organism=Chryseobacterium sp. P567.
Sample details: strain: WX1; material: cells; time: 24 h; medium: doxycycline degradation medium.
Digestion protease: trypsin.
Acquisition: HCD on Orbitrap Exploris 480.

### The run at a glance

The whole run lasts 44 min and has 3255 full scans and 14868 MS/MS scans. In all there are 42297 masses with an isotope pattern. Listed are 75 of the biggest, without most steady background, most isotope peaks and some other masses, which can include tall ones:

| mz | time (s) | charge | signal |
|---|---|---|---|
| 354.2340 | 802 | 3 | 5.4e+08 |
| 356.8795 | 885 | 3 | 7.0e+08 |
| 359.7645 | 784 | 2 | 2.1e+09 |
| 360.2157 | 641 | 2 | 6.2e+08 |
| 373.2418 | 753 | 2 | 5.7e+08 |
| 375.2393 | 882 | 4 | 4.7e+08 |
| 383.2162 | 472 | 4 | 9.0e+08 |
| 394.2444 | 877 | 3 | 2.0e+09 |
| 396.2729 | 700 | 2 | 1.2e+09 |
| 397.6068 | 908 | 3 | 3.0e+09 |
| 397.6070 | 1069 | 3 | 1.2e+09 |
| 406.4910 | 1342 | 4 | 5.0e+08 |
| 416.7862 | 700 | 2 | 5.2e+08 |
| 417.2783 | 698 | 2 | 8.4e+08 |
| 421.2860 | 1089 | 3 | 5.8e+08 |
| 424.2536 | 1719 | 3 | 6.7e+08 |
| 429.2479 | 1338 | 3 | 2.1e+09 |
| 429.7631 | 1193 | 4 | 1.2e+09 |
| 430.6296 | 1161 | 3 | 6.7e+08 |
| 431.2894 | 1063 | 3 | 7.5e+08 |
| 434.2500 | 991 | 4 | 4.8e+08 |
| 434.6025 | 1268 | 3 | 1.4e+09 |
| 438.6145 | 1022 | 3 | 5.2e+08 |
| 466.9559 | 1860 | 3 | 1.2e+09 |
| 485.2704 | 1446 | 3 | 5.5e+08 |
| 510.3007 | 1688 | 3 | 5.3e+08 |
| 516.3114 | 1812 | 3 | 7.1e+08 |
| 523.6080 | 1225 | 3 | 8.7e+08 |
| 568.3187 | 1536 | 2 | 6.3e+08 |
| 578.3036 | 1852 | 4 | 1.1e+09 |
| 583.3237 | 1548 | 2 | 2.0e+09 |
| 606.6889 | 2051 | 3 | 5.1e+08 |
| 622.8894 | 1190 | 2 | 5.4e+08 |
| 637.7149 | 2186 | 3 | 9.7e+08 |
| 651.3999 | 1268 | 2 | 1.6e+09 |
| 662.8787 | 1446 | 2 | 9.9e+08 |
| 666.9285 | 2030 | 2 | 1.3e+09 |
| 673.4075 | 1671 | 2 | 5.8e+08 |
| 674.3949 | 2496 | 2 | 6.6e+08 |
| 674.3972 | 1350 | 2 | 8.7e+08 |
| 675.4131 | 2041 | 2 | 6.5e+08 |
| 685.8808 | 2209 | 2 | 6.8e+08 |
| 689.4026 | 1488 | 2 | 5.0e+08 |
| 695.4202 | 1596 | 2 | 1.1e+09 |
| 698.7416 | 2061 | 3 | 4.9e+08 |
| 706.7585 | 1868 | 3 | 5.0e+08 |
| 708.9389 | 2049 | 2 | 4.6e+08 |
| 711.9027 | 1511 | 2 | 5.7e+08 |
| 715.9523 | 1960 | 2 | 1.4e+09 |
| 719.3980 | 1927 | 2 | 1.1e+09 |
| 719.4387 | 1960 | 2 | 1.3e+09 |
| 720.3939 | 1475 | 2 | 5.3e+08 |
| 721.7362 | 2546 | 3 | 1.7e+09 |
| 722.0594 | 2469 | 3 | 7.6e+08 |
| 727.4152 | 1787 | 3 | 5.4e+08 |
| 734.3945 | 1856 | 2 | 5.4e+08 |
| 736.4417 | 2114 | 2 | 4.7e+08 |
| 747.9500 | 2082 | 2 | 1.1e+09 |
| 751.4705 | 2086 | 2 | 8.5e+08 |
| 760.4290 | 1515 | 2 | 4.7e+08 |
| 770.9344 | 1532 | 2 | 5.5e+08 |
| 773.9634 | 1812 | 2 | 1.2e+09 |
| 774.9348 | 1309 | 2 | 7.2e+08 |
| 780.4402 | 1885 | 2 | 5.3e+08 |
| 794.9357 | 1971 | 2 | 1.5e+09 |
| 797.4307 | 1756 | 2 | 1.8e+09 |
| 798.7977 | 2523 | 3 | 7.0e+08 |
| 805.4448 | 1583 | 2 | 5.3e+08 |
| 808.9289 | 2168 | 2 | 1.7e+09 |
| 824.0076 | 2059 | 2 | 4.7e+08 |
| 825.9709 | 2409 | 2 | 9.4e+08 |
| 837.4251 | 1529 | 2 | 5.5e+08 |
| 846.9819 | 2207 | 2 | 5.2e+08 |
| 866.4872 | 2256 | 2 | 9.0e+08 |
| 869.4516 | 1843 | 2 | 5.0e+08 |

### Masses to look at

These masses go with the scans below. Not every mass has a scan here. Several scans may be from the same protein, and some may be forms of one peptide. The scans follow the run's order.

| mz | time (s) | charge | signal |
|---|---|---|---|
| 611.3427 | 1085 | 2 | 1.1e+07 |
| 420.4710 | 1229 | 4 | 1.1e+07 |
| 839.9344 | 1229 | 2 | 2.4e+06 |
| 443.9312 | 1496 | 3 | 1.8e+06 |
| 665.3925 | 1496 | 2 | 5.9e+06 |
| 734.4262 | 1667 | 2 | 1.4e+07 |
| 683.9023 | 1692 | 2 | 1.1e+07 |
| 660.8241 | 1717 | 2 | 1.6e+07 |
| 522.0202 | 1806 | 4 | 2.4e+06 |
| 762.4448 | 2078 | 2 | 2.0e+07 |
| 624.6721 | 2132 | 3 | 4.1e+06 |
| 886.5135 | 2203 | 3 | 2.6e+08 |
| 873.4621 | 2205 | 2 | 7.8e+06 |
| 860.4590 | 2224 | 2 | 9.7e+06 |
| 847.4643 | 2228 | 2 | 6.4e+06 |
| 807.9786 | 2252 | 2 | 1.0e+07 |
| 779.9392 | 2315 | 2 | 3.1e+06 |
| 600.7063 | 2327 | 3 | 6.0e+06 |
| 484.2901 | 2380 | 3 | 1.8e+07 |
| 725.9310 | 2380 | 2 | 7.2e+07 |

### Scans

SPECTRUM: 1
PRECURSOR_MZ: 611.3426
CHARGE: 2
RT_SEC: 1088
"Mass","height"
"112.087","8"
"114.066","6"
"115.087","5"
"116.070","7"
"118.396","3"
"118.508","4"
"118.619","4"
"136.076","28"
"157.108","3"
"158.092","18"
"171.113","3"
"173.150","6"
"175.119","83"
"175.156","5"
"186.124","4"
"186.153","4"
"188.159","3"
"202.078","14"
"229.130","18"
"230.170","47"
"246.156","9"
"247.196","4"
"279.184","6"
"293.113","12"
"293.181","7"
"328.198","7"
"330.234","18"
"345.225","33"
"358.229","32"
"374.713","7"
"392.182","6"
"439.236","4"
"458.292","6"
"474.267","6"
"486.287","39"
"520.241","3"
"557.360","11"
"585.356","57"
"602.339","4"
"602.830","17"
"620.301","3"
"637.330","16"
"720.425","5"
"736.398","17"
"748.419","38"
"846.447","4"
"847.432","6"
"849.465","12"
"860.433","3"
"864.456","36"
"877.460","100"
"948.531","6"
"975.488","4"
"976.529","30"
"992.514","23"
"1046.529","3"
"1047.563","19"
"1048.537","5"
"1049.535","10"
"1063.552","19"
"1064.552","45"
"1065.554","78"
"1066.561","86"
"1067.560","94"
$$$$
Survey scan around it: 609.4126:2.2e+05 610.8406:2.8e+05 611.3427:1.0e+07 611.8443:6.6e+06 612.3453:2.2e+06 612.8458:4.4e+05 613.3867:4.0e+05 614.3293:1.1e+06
Likeliest peptide: [+229.1629]-QQVYEVAR - near certain, 99%
From: a variant or close relative of Cysteine methyltransferase (AOB46_06965, A0A0N0IX49, Chryseobacterium indologenes)
Marked peaks: 175.119 y1 | 246.156 y2 | 345.225 y3 | 474.267 y4 | 637.330 y5 | 736.398 y6 | 864.456 y7 | 358.229 b1 | 486.287 b2 | 585.356 b3 | 748.419 b4 | 877.460 b5 | 976.529 b6 | 1047.563 b7 | 157.108 y1-H2O | 158.092 y1-NH3 | 229.130 y2-NH3 | 328.198 y3-NH3 | 620.301 y5-NH3 | 846.447 y7-H2O | 847.432 y7-NH3 | 860.433 b5-NH3 | 330.234 a1 | 458.292 a2 | 557.360 a3 | 720.425 a4 | 849.465 a5 | 948.531 a6 | 602.339 precursor-H2O++ | 602.830 precursor-NH3++ | 171.113 internal-VA | 293.113 internal-YE | 392.182 internal-VYE | 520.241 internal-QVYE | 112.087 imm R-NH3 | 136.076 imm Y | 230.170 cleaved tag

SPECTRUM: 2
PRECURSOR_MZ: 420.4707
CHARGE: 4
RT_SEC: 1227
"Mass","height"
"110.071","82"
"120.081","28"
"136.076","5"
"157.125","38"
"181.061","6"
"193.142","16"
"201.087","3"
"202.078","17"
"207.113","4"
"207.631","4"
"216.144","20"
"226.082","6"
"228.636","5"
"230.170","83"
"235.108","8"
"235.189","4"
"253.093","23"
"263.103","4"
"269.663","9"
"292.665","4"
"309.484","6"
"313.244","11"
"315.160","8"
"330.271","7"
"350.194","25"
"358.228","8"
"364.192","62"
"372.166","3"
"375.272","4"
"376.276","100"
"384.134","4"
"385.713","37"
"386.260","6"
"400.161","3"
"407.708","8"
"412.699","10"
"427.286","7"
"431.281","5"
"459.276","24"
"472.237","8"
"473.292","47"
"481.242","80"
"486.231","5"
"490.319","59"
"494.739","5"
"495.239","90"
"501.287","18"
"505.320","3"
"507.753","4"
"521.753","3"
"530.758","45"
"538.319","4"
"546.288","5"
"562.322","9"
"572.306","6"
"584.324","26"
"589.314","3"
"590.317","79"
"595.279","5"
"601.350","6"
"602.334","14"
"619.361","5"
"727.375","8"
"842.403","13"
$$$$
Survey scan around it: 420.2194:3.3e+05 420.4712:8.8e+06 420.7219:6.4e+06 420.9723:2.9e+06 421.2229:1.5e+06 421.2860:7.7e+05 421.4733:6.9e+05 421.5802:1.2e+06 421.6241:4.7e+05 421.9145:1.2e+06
Likeliest peptide: [+229.1629]-QTMHDFAENK[+229.1629] - near certain, 99%
From: Glutamate--tRNA ligase (gltX, A0A411DTX1, Chryseobacterium indologenes)
Marked peaks: 376.276 y1 | 490.319 y2 | 619.361 y3 | 358.228 b1 | 459.276 b2 | 590.317 b3 | 727.375 b4 | 364.192 b4++ | 842.403 b5 | 495.239 b6++ | 530.758 b7++ | 595.279 b8++ | 473.292 y2-NH3 | 601.350 y3-H2O | 602.334 y3-NH3 | 572.306 b3-H2O | 412.699 b5-H2O++ | 486.231 b6-H2O++ | 521.753 b7-H2O++ | 431.281 a2 | 562.322 a3 | 201.087 internal-AE | 235.108 internal-DF-CO | 253.093 internal-HD | 263.103 internal-DF | 384.134 internal-MHD | 400.161 internal-HDF | 110.071 imm H | 120.081 imm F | 230.170 cleaved tag

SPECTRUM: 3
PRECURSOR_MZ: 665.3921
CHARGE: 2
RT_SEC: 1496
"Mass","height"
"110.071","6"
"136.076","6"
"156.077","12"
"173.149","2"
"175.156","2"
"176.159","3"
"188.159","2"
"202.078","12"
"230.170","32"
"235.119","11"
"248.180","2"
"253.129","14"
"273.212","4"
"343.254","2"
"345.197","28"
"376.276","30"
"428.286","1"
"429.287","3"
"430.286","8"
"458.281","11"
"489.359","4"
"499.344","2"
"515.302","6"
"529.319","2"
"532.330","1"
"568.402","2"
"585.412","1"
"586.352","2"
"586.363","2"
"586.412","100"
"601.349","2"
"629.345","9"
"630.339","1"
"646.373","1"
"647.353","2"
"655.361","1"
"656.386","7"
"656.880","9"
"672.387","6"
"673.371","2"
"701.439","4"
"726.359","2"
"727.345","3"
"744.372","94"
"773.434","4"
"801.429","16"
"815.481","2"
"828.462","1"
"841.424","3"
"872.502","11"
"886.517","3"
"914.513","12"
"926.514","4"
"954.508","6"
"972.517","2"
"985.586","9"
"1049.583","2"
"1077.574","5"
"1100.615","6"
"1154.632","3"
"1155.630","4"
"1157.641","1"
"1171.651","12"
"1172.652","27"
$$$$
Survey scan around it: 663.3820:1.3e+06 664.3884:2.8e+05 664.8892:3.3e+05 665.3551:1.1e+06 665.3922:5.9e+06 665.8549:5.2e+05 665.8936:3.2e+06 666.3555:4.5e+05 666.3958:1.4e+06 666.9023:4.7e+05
Likeliest peptide: [+229.1629]-DIGNDPIK[+229.1629] - near certain, 99%
From: DNA primase (dnaG, A0A411DQK6, Chryseobacterium indologenes)
Marked peaks: 376.276 y1 | 489.359 y2 | 586.412 y3 | 701.439 y4 | 815.481 y5 | 872.502 y6 | 985.586 y7 | 345.197 b1 | 458.281 b2 | 515.302 b3 | 629.345 b4 | 744.372 b5 | 841.424 b6 | 954.508 b7 | 568.402 y3-H2O | 726.359 b5-H2O | 727.345 b5-NH3 | 430.286 a2 | 601.349 a4 | 926.514 a7 | 656.386 precursor-H2O++ | 656.880 precursor-NH3++ | 230.170 cleaved tag

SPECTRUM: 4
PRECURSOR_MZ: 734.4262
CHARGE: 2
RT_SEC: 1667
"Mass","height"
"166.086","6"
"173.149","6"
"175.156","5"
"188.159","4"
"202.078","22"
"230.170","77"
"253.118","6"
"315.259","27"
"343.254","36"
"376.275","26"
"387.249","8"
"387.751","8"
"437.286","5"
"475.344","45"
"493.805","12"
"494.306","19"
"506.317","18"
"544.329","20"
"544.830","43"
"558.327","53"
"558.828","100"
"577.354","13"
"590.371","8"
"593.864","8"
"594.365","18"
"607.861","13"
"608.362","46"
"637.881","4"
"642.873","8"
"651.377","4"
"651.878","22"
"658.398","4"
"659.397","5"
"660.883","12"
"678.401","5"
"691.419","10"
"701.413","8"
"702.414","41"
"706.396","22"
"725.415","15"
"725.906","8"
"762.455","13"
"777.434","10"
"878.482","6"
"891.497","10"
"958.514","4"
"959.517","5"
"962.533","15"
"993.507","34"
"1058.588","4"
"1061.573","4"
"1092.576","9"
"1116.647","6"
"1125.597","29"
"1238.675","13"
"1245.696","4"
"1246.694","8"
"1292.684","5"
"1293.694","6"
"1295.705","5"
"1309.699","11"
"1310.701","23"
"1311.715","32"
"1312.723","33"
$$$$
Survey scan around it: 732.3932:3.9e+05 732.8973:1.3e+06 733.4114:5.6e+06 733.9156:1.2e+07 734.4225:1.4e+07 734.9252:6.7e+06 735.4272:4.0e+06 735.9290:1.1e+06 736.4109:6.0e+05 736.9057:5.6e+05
Likeliest peptide: [+229.1629]-IYAEATDVK[+229.1629] - near certain, 99%
From: cytochrome-c oxidase (AOB46_06830, A0A0N0IX38, Chryseobacterium indologenes)
Marked peaks: 376.275 y1 | 475.344 y2 | 590.371 y3 | 691.419 y4 | 762.455 y5 | 891.497 y6 | 962.533 y7 | 1125.597 y8 | 343.254 b1 | 506.317 b2 | 577.354 b3 | 706.396 b4 | 777.434 b5 | 878.482 b6 | 993.507 b7 | 1092.576 b8 | 315.259 a1 | 678.401 a4 | 725.415 precursor-H2O++ | 725.906 precursor-NH3++ | 230.170 cleaved tag

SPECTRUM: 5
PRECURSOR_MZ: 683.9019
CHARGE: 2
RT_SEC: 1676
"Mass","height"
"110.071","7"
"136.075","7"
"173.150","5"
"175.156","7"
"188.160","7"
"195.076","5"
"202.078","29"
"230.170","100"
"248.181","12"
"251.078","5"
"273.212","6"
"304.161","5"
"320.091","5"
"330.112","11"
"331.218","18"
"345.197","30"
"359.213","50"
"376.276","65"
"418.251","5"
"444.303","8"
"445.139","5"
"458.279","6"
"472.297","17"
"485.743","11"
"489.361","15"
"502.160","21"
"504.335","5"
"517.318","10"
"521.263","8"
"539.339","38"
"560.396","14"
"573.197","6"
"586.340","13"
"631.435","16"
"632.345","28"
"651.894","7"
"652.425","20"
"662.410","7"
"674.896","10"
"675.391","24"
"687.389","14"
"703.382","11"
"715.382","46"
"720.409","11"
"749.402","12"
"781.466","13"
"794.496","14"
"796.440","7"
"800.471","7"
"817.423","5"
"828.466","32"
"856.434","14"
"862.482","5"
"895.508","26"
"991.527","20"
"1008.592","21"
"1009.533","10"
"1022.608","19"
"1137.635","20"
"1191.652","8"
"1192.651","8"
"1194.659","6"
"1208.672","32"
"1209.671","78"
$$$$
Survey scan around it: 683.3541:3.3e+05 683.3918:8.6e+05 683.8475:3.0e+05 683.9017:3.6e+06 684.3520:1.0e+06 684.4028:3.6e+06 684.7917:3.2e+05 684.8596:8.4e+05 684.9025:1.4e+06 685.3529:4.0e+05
Likeliest peptide: [+229.1629]-EINEIYK[+229.1629] - very likely, 90%
From: FUSC family protein (EG352_09005, A0AAD0YUU9, Chryseobacterium indologenes)
Marked peaks: 376.276 y1 | 539.339 y2 | 652.425 y3 | 781.466 y4 | 895.508 y5 | 1008.592 y6 | 359.213 b1 | 472.297 b2 | 586.340 b3 | 715.382 b4 | 828.466 b5 | 991.527 b6 | 331.218 a1 | 444.303 a2 | 687.389 a4 | 800.471 a5 | 674.896 precursor-H2O++ | 675.391 precursor-NH3++ | 136.075 imm Y | 230.170 cleaved tag

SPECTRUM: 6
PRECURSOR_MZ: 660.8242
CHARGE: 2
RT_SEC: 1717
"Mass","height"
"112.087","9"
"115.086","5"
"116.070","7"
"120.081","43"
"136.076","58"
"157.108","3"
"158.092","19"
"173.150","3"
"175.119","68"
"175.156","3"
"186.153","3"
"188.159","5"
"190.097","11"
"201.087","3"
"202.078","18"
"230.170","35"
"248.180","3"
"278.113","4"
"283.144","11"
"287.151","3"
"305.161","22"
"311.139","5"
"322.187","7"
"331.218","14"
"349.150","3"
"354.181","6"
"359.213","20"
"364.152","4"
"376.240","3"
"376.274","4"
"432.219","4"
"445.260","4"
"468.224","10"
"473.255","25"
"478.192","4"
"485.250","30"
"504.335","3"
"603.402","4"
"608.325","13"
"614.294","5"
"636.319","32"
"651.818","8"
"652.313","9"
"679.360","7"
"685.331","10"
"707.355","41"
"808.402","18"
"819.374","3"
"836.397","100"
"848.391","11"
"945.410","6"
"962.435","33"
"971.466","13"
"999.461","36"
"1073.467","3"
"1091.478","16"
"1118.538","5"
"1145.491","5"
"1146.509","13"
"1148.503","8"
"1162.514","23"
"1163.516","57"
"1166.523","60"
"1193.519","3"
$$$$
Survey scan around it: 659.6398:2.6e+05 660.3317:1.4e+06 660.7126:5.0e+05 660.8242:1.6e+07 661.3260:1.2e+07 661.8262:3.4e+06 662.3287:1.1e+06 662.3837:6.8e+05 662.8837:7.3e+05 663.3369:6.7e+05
Likeliest peptide: [+229.1629]-ENYAEYFR - near certain, 99%
From: O-methyltransferase (EU348_01865, A0A411DHW4, Chryseobacterium indologenes)
Marked peaks: 175.119 y1 | 322.187 y2 | 485.250 y3 | 614.294 y4 | 685.331 y5 | 848.391 y6 | 962.435 y7 | 359.213 b1 | 473.255 b2 | 636.319 b3 | 707.355 b4 | 836.397 b5 | 999.461 b6 | 157.108 y1-H2O | 158.092 y1-NH3 | 305.161 y2-NH3 | 468.224 y3-NH3 | 945.410 y7-NH3 | 819.374 b5-NH3 | 331.218 a1 | 445.260 a2 | 608.325 a3 | 679.360 a4 | 808.402 a5 | 971.466 a6 | 651.818 precursor-H2O++ | 652.313 precursor-NH3++ | 201.087 internal-AE | 278.113 internal-NY | 283.144 internal-YF-CO | 311.139 internal-YF | 349.150 internal-NYA | 364.152 internal-YAE | 478.192 internal-NYAE | 112.087 imm R-NH3 | 120.081 imm F | 136.076 imm Y | 230.170 cleaved tag

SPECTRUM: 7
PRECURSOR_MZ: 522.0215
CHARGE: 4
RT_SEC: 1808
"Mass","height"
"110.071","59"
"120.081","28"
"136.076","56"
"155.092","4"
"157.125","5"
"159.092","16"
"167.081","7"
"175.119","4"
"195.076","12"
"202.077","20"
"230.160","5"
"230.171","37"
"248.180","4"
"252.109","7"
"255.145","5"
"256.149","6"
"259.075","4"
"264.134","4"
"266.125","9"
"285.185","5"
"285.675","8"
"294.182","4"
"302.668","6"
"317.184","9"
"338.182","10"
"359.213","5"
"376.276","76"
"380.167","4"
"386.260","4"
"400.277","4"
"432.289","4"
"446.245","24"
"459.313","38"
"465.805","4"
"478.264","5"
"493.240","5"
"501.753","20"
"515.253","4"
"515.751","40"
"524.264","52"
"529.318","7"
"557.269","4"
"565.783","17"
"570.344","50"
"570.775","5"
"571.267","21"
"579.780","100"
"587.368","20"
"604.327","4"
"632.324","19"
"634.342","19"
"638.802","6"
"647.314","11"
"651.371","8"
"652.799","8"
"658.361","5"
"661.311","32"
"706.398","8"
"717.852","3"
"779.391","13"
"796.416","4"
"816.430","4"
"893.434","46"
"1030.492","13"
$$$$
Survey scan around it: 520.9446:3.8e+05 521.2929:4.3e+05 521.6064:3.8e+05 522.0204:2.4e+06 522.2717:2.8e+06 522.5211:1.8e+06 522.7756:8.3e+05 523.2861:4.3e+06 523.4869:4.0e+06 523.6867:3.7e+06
Likeliest peptide: [+229.1629]-SEWFNHQYIQM[+15.9949]K[+229.1629] - near certain, 99%
From: a variant or close relative of Glutamate--tRNA ligase (gltX, A0A411DTX1, Chryseobacterium indologenes)
Marked peaks: 376.276 y1 | 651.371 y3 | 446.245 b2 | 632.324 b3 | 779.391 b4 | 893.434 b5 | 1030.492 b6 | 515.751 b6++ | 579.780 b7++ | 661.311 b8++ | 717.852 b9++ | 459.313 y2-CH4SO | 587.368 y3-CH4SO | 634.342 y3-NH3 | 570.775 b7-H2O++ | 571.267 b7-NH3++ | 652.799 b8-NH3++ | 604.327 a3 | 252.109 internal-NH | 266.125 internal-HQ | 380.167 internal-NHQ | 110.071 imm H | 120.081 imm F | 136.076 imm Y | 159.092 imm W | 230.171 cleaved tag

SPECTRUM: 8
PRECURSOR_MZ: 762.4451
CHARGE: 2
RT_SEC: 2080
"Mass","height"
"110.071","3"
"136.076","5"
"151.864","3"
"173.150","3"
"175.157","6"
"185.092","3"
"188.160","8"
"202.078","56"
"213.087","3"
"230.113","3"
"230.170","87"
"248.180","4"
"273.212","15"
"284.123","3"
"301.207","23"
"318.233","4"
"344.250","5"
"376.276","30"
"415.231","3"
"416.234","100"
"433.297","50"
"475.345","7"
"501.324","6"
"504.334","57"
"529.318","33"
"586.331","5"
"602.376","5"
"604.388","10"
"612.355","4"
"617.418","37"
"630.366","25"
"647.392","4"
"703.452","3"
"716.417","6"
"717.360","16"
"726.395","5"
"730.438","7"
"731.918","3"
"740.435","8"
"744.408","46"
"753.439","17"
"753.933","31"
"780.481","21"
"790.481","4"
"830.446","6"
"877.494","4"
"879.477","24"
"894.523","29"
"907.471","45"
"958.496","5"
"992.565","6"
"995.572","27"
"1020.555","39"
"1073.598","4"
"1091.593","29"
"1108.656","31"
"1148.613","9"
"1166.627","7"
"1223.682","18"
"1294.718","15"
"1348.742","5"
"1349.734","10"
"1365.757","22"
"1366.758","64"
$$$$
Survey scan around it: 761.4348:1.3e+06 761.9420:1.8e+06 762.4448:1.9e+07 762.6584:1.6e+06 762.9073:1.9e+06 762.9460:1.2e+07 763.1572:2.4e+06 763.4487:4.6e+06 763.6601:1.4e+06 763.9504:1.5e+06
Likeliest peptide: [+229.1629]-ADLTNYLAGK[+229.1629] - near certain, 99%
From: Peptidase M16 (AOB46_20265, A0A0N0IU63, Chryseobacterium indologenes)
Marked peaks: 376.276 y1 | 433.297 y2 | 504.334 y3 | 617.418 y4 | 780.481 y5 | 894.523 y6 | 995.572 y7 | 1108.656 y8 | 1223.682 y9 | 301.207 b1 | 416.234 b2 | 529.318 b3 | 630.366 b4 | 744.408 b5 | 907.471 b6 | 1020.555 b7 | 1091.593 b8 | 1148.613 b9 | 877.494 y6-NH3 | 726.395 b5-H2O | 273.212 a1 | 501.324 a3 | 716.417 a5 | 879.477 a6 | 992.565 a7 | 753.439 precursor-H2O++ | 753.933 precursor-NH3++ | 136.076 imm Y | 230.170 cleaved tag

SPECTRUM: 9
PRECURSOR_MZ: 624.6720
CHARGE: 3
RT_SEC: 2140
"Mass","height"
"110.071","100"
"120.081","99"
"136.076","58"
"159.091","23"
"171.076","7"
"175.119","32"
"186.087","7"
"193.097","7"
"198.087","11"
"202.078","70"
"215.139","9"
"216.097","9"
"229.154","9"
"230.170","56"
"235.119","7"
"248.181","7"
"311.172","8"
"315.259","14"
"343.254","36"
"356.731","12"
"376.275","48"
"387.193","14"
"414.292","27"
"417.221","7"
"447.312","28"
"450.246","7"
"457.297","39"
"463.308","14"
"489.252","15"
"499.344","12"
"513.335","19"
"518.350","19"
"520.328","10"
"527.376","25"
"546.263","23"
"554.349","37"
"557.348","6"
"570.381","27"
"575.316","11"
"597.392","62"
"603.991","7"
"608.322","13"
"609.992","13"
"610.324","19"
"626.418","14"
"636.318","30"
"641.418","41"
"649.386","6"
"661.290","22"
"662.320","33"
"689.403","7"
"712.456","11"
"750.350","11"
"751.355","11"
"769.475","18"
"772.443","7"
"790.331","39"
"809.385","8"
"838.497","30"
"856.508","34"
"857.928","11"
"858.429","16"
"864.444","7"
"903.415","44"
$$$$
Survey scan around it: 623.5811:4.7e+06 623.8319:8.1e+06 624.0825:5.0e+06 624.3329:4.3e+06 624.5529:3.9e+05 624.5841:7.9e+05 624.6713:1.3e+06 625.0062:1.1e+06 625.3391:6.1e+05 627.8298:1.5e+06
Likeliest peptide: [+229.1629]-LAINAGSILEDENQR - near certain, 99%
From: Peptidase M16 (AOB46_20265, A0A0N0IU63, Chryseobacterium indologenes)
Marked peaks: 175.119 y1 | 417.221 y3 | 546.263 y4 | 661.290 y5 | 790.331 y6 | 903.415 y7 | 343.254 b1 | 414.292 b2 | 527.376 b3 | 641.418 b4 | 712.456 b5 | 769.475 b6 | 856.508 b7 | 838.497 b7-H2O | 315.259 a1 | 198.087 internal-AGS-H2O | 216.097 internal-AGS | 230.170 cleaved tag

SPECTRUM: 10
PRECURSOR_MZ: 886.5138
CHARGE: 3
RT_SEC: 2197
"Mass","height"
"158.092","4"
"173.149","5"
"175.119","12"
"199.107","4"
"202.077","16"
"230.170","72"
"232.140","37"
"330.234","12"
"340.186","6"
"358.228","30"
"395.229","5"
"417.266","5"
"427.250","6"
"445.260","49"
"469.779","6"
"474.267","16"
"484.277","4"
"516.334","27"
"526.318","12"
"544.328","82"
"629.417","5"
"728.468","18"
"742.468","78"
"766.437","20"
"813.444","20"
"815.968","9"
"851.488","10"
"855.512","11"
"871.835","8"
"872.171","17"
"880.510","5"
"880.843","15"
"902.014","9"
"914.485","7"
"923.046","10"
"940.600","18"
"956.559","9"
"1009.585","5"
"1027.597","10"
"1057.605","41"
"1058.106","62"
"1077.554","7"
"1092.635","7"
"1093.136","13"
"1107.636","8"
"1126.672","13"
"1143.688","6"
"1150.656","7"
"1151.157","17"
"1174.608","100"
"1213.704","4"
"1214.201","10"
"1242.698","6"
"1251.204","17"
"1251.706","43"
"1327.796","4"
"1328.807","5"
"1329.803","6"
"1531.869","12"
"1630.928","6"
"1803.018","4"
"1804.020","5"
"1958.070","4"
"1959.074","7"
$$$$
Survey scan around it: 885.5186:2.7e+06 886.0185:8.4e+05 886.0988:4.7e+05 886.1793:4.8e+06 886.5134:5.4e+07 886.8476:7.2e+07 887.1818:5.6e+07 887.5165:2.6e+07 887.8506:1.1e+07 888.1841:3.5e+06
Likeliest peptide: [+229.1629]-QSVPTITAVK[+229.1629]PYTPLELEGR - near certain, 99%
From: cytochrome-c oxidase (AOB46_06830, A0A0N0IX38, Chryseobacterium indologenes)
Marked peaks: 175.119 y1 | 232.140 y2 | 474.267 y4 | 813.444 y7 | 914.485 y8 | 1077.554 y9 | 1174.608 y10 | 1531.869 y11 | 766.437 y11++ | 1630.928 y12 | 815.968 y12++ | 851.488 y13++ | 1803.018 y14 | 902.014 y14++ | 1057.605 y17++ | 1150.656 y19++ | 358.228 b1 | 445.260 b2 | 544.328 b3 | 855.512 b6 | 956.559 b7 | 1027.597 b8 | 1126.672 b9 | 742.468 b10++ | 923.046 b13++ | 1092.635 b16++ | 1213.704 b18++ | 158.092 y1-NH3 | 427.250 b2-H2O | 526.318 b3-H2O | 1009.585 b8-H2O | 330.234 a1 | 417.266 a2 | 516.334 a3 | 880.510 precursor-H2O+++ | 880.843 precursor-NH3+++ | 199.107 internal-PT | 340.186 internal-PLE | 484.277 internal-PTITA | 629.417 internal-TAVK[+229.1629] | 230.170 cleaved tag | 1058.106 y17++ 13C | 1093.136 b16++ 13C | 1151.157 y19++ 13C | 1214.201 b18++ 13C | 1804.020 y14 13C

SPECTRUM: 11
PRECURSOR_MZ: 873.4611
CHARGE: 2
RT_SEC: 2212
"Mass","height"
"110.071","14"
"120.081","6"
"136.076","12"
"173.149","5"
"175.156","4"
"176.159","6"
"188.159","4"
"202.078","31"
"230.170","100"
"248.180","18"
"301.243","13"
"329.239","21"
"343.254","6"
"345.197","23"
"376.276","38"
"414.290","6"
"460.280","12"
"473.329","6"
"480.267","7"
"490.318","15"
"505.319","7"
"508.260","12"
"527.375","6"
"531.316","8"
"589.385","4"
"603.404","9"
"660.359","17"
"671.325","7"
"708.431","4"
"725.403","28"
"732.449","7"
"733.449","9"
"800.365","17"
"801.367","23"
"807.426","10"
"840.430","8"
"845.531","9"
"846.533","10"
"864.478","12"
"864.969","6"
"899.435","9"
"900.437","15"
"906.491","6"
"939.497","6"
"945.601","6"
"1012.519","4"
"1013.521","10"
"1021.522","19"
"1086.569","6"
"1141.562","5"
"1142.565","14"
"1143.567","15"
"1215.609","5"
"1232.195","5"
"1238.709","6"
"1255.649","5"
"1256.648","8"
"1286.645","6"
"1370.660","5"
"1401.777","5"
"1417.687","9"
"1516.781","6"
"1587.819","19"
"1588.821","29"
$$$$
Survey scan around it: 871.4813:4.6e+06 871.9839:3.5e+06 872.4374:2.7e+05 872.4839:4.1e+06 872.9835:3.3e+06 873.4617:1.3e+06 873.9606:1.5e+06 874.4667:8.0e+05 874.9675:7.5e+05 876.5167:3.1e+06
Likeliest peptide: [+229.1629]-VMAEFVDGYEK[+229.1629] - near certain, 99%
From: Cytokinin riboside 5'-monophosphate phosphoribohydrolase (AOB46_08045, A0A0N0IWQ6, Chryseobacterium indologenes)
Marked peaks: 376.276 y1 | 505.319 y2 | 725.403 y4 | 840.430 y5 | 939.497 y6 | 1086.569 y7 | 1215.609 y8 | 1286.645 y9 | 1417.687 y10 | 329.239 b1 | 460.280 b2 | 531.316 b3 | 660.359 b4 | 807.426 b5 | 906.491 b6 | 1021.522 b7 | 1370.660 b10 | 301.243 a1 | 120.081 imm F | 136.076 imm Y | 230.170 cleaved tag

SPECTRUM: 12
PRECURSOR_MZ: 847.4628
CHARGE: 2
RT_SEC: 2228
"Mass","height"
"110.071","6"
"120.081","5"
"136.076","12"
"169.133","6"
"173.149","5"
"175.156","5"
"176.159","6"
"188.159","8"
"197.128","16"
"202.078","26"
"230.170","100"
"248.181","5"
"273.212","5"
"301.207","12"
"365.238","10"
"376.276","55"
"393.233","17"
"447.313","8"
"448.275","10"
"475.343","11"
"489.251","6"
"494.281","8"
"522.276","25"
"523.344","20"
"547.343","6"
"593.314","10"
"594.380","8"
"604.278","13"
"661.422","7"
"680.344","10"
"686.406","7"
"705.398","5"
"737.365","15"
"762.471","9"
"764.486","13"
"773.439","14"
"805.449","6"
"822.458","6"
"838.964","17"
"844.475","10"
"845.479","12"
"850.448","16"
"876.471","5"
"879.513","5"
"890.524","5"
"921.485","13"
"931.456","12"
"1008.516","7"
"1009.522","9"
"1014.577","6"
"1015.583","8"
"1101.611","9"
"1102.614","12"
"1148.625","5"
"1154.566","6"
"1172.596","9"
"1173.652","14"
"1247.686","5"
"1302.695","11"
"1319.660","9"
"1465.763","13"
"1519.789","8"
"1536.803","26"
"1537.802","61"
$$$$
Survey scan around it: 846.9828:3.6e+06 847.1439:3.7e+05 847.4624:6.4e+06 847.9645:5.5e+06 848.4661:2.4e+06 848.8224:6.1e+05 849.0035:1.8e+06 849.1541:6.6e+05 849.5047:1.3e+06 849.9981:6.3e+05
Likeliest peptide: [+229.1629]-YEASGLASYFK[+229.1629] - near certain, 99%
From: Outer membrane protein beta-barrel domain-containing protein (EU348_04820, A0A411DJK1, Chryseobacterium indologenes)
Marked peaks: 376.276 y1 | 523.344 y2 | 686.406 y3 | 773.439 y4 | 844.475 y5 | 1014.577 y7 | 1101.611 y8 | 393.233 b1 | 522.276 b2 | 593.314 b3 | 680.344 b4 | 737.365 b5 | 850.448 b6 | 921.485 b7 | 1008.516 b8 | 365.238 a1 | 494.281 a2 | 822.458 a6 | 120.081 imm F | 136.076 imm Y | 230.170 cleaved tag | 1009.522 b8 13C | 1015.583 y7 13C | 1102.614 y8 13C

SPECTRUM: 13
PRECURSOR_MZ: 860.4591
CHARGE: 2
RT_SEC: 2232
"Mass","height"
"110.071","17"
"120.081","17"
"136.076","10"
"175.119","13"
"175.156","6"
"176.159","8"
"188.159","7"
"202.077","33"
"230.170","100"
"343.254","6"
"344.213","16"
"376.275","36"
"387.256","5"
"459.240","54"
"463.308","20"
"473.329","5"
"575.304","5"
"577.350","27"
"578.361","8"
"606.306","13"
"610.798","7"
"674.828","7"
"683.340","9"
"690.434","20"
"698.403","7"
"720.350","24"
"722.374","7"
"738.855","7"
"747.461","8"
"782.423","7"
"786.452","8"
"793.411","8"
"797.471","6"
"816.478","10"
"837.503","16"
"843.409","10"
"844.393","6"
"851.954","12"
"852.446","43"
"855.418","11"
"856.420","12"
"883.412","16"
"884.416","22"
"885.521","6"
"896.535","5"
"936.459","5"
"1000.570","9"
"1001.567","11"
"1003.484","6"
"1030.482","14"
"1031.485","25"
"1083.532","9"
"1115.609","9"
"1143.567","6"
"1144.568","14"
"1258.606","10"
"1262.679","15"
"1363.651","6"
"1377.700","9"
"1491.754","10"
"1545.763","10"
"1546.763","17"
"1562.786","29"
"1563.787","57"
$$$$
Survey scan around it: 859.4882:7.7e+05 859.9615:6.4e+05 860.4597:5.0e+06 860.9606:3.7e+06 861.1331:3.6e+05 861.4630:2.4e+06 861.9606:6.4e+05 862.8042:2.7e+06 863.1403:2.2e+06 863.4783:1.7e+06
Likeliest peptide: [+229.1629]-NDFNYFLNSK[+229.1629] - near certain, 99%
From: TonB-dependent receptor (EU348_04490, A0A411DJE1, Chryseobacterium indologenes)
Marked peaks: 376.275 y1 | 463.308 y2 | 577.350 y3 | 690.434 y4 | 837.503 y5 | 1000.570 y6 | 344.213 b1 | 459.240 b2 | 606.306 b3 | 720.350 b4 | 883.412 b5 | 1030.482 b6 | 1143.567 b7 | 855.418 a5 | 120.081 imm F | 136.076 imm Y | 230.170 cleaved tag | 856.420 a5 13C | 1001.567 y6 13C

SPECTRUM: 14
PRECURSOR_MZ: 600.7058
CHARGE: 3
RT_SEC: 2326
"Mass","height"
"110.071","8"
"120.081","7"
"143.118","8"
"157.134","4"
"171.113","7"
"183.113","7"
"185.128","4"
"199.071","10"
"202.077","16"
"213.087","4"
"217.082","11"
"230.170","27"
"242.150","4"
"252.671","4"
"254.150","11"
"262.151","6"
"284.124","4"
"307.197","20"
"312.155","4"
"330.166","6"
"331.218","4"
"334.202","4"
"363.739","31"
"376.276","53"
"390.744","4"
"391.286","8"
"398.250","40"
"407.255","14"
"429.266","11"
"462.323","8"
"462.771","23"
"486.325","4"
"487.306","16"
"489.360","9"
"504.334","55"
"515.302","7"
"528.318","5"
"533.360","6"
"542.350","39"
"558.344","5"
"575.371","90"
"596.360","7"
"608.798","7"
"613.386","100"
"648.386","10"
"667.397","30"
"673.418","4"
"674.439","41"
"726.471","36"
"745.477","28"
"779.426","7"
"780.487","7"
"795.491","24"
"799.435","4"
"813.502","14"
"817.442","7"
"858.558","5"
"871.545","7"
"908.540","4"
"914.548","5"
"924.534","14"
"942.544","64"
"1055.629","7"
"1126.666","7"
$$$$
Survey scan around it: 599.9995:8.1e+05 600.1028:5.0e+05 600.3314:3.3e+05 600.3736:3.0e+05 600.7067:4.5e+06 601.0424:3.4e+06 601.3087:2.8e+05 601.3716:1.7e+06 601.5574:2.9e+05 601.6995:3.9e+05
Likeliest peptide: [+229.1629]-AGAIAISELAVAQK[+229.1629] - near certain, 99%
From: UDP-N-acetylglucosamine--N-acetylmuramyl-(pentapeptide) pyrophosphoryl-undecaprenol N-acetylglucosamine transferase (murG, A0AAD0YXQ0, Chryseobacterium indologenes)
Marked peaks: 376.276 y1 | 504.334 y2 | 252.671 y2++ | 575.371 y3 | 674.439 y4 | 745.477 y5 | 858.558 y6 | 429.266 b3 | 542.350 b4 | 613.386 b5 | 726.471 b6 | 813.502 b7 | 942.544 b8 | 1055.629 b9 | 1126.666 b10 | 486.325 y2-H2O | 487.306 y2-NH3 | 558.344 y3-NH3 | 795.491 b7-H2O | 924.534 b8-H2O | 914.548 a8 | 143.118 internal-AV-CO | 157.134 internal-AI-CO | 171.113 internal-AV | 185.128 internal-AI | 199.071 internal-SE-H2O | 217.082 internal-SE | 242.150 internal-GAI | 312.155 internal-ISE-H2O | 330.166 internal-ISE | 230.170 cleaved tag

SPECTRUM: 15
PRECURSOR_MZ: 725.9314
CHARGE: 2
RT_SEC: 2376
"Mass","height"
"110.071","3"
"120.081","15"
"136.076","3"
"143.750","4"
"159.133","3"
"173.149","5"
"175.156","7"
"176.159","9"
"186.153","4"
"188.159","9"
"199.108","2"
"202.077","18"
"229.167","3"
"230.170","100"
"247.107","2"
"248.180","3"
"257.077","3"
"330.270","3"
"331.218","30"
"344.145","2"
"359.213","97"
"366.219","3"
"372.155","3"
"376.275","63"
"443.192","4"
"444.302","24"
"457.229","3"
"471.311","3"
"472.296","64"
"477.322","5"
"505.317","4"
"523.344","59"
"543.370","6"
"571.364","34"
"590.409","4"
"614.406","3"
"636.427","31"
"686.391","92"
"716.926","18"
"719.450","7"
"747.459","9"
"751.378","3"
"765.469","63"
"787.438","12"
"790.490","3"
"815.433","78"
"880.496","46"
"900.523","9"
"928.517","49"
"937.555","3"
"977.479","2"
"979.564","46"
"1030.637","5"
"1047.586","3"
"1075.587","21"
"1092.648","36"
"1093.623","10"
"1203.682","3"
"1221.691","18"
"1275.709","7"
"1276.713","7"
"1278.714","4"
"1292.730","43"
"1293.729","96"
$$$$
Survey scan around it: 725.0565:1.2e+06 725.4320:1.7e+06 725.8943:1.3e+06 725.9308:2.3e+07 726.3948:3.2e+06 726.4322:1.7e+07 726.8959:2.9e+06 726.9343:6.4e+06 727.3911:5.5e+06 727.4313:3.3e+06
Likeliest peptide: [+229.1629]-EIVDEIFK[+229.1629] - near certain, 99%
From: UDP-N-acetylglucosamine--N-acetylmuramyl-(pentapeptide) pyrophosphoryl-undecaprenol N-acetylglucosamine transferase (murG, A0AAD0YXQ0, Chryseobacterium indologenes)
Marked peaks: 376.275 y1 | 523.344 y2 | 636.427 y3 | 765.469 y4 | 880.496 y5 | 979.564 y6 | 1092.648 y7 | 359.213 b1 | 472.296 b2 | 571.364 b3 | 686.391 b4 | 815.433 b5 | 928.517 b6 | 1075.587 b7 | 747.459 y4-H2O | 331.218 a1 | 444.302 a2 | 543.370 a3 | 787.438 a5 | 900.523 a6 | 1047.586 a7 | 716.926 precursor-H2O++ | 344.145 internal-VDE | 457.229 internal-IVDE | 120.081 imm F | 230.170 cleaved tag

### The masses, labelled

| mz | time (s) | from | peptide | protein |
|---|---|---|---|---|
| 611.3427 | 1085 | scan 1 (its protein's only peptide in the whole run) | [+229.1629]-QQVYEVAR | a variant or close relative of Cysteine methyltransferase (A0A0N0IX49) (rests on one peptide) |
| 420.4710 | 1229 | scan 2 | [+229.1629]-QTMHDFAENK[+229.1629] | gltX |
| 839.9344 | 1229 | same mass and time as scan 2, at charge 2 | [+229.1629]-QTMHDFAENK[+229.1629] | gltX |
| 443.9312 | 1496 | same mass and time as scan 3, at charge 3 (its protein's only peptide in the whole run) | [+229.1629]-DIGNDPIK[+229.1629] | dnaG (rests on one peptide) |
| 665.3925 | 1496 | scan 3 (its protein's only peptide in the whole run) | [+229.1629]-DIGNDPIK[+229.1629] | dnaG (rests on one peptide) |
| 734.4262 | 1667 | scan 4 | [+229.1629]-IYAEATDVK[+229.1629] | cytochrome-c oxidase (A0A0N0IX38) |
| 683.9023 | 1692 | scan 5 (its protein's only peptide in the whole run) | [+229.1629]-EINEIYK[+229.1629] | FUSC family protein (A0AAD0YUU9) (rests on one peptide) |
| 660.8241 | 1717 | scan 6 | [+229.1629]-ENYAEYFR | O-methyltransferase (A0A411DHW4) |
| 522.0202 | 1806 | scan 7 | [+229.1629]-SEWFNHQYIQM[+15.9949]K[+229.1629] | a variant or close relative of gltX |
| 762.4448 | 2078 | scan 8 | [+229.1629]-ADLTNYLAGK[+229.1629] | Peptidase M16 (A0A0N0IU63) |
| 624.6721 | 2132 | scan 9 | [+229.1629]-LAINAGSILEDENQR | Peptidase M16 (A0A0N0IU63) |
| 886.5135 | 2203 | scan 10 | [+229.1629]-QSVPTITAVK[+229.1629]PYTPLELEGR | cytochrome-c oxidase (A0A0N0IX38) |
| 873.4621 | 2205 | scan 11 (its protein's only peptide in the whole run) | [+229.1629]-VMAEFVDGYEK[+229.1629] | Cytokinin riboside 5'-monophosphate phosphoribohydrolase (A0A0N0IWQ6) (rests on one peptide) |
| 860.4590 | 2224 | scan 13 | [+229.1629]-NDFNYFLNSK[+229.1629] | TonB-dependent receptor (A0A411DJE1) |
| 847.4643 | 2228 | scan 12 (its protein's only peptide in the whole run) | [+229.1629]-YEASGLASYFK[+229.1629] | Outer membrane protein beta-barrel domain-containing protein (A0A411DJK1) (rests on one peptide) |
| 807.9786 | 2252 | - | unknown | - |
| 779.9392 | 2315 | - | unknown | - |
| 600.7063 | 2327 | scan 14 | [+229.1629]-AGAIAISELAVAQK[+229.1629] | murG |
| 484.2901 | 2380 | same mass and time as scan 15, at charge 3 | [+229.1629]-EIVDEIFK[+229.1629] | murG |
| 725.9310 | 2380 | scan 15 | [+229.1629]-EIVDEIFK[+229.1629] | murG |

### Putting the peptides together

- Scans 2 and 7: 2 peptides of Glutamate--tRNA ligase (gltX, A0A411DTX1, Chryseobacterium indologenes) or of its close relatives.
- Scans 4 and 10: 2 peptides of cytochrome-c oxidase (AOB46_06830, A0A0N0IX38, Chryseobacterium indologenes). These scans cover residues 547-566 and 704-712 of its 759 residues.
- Scans 8 and 9: 2 peptides of Peptidase M16 (AOB46_20265, A0A0N0IU63, Chryseobacterium indologenes). These scans cover residues 56-70 and 580-589 of its 947 residues.
- Scans 14 and 15: 2 peptides of UDP-N-acetylglucosamine--N-acetylmuramyl-(pentapeptide) pyrophosphoryl-undecaprenol N-acetylglucosamine transferase (murG, A0AAD0YXQ0, Chryseobacterium indologenes). These scans cover residues 271-284 and 356-363 of its 365 residues.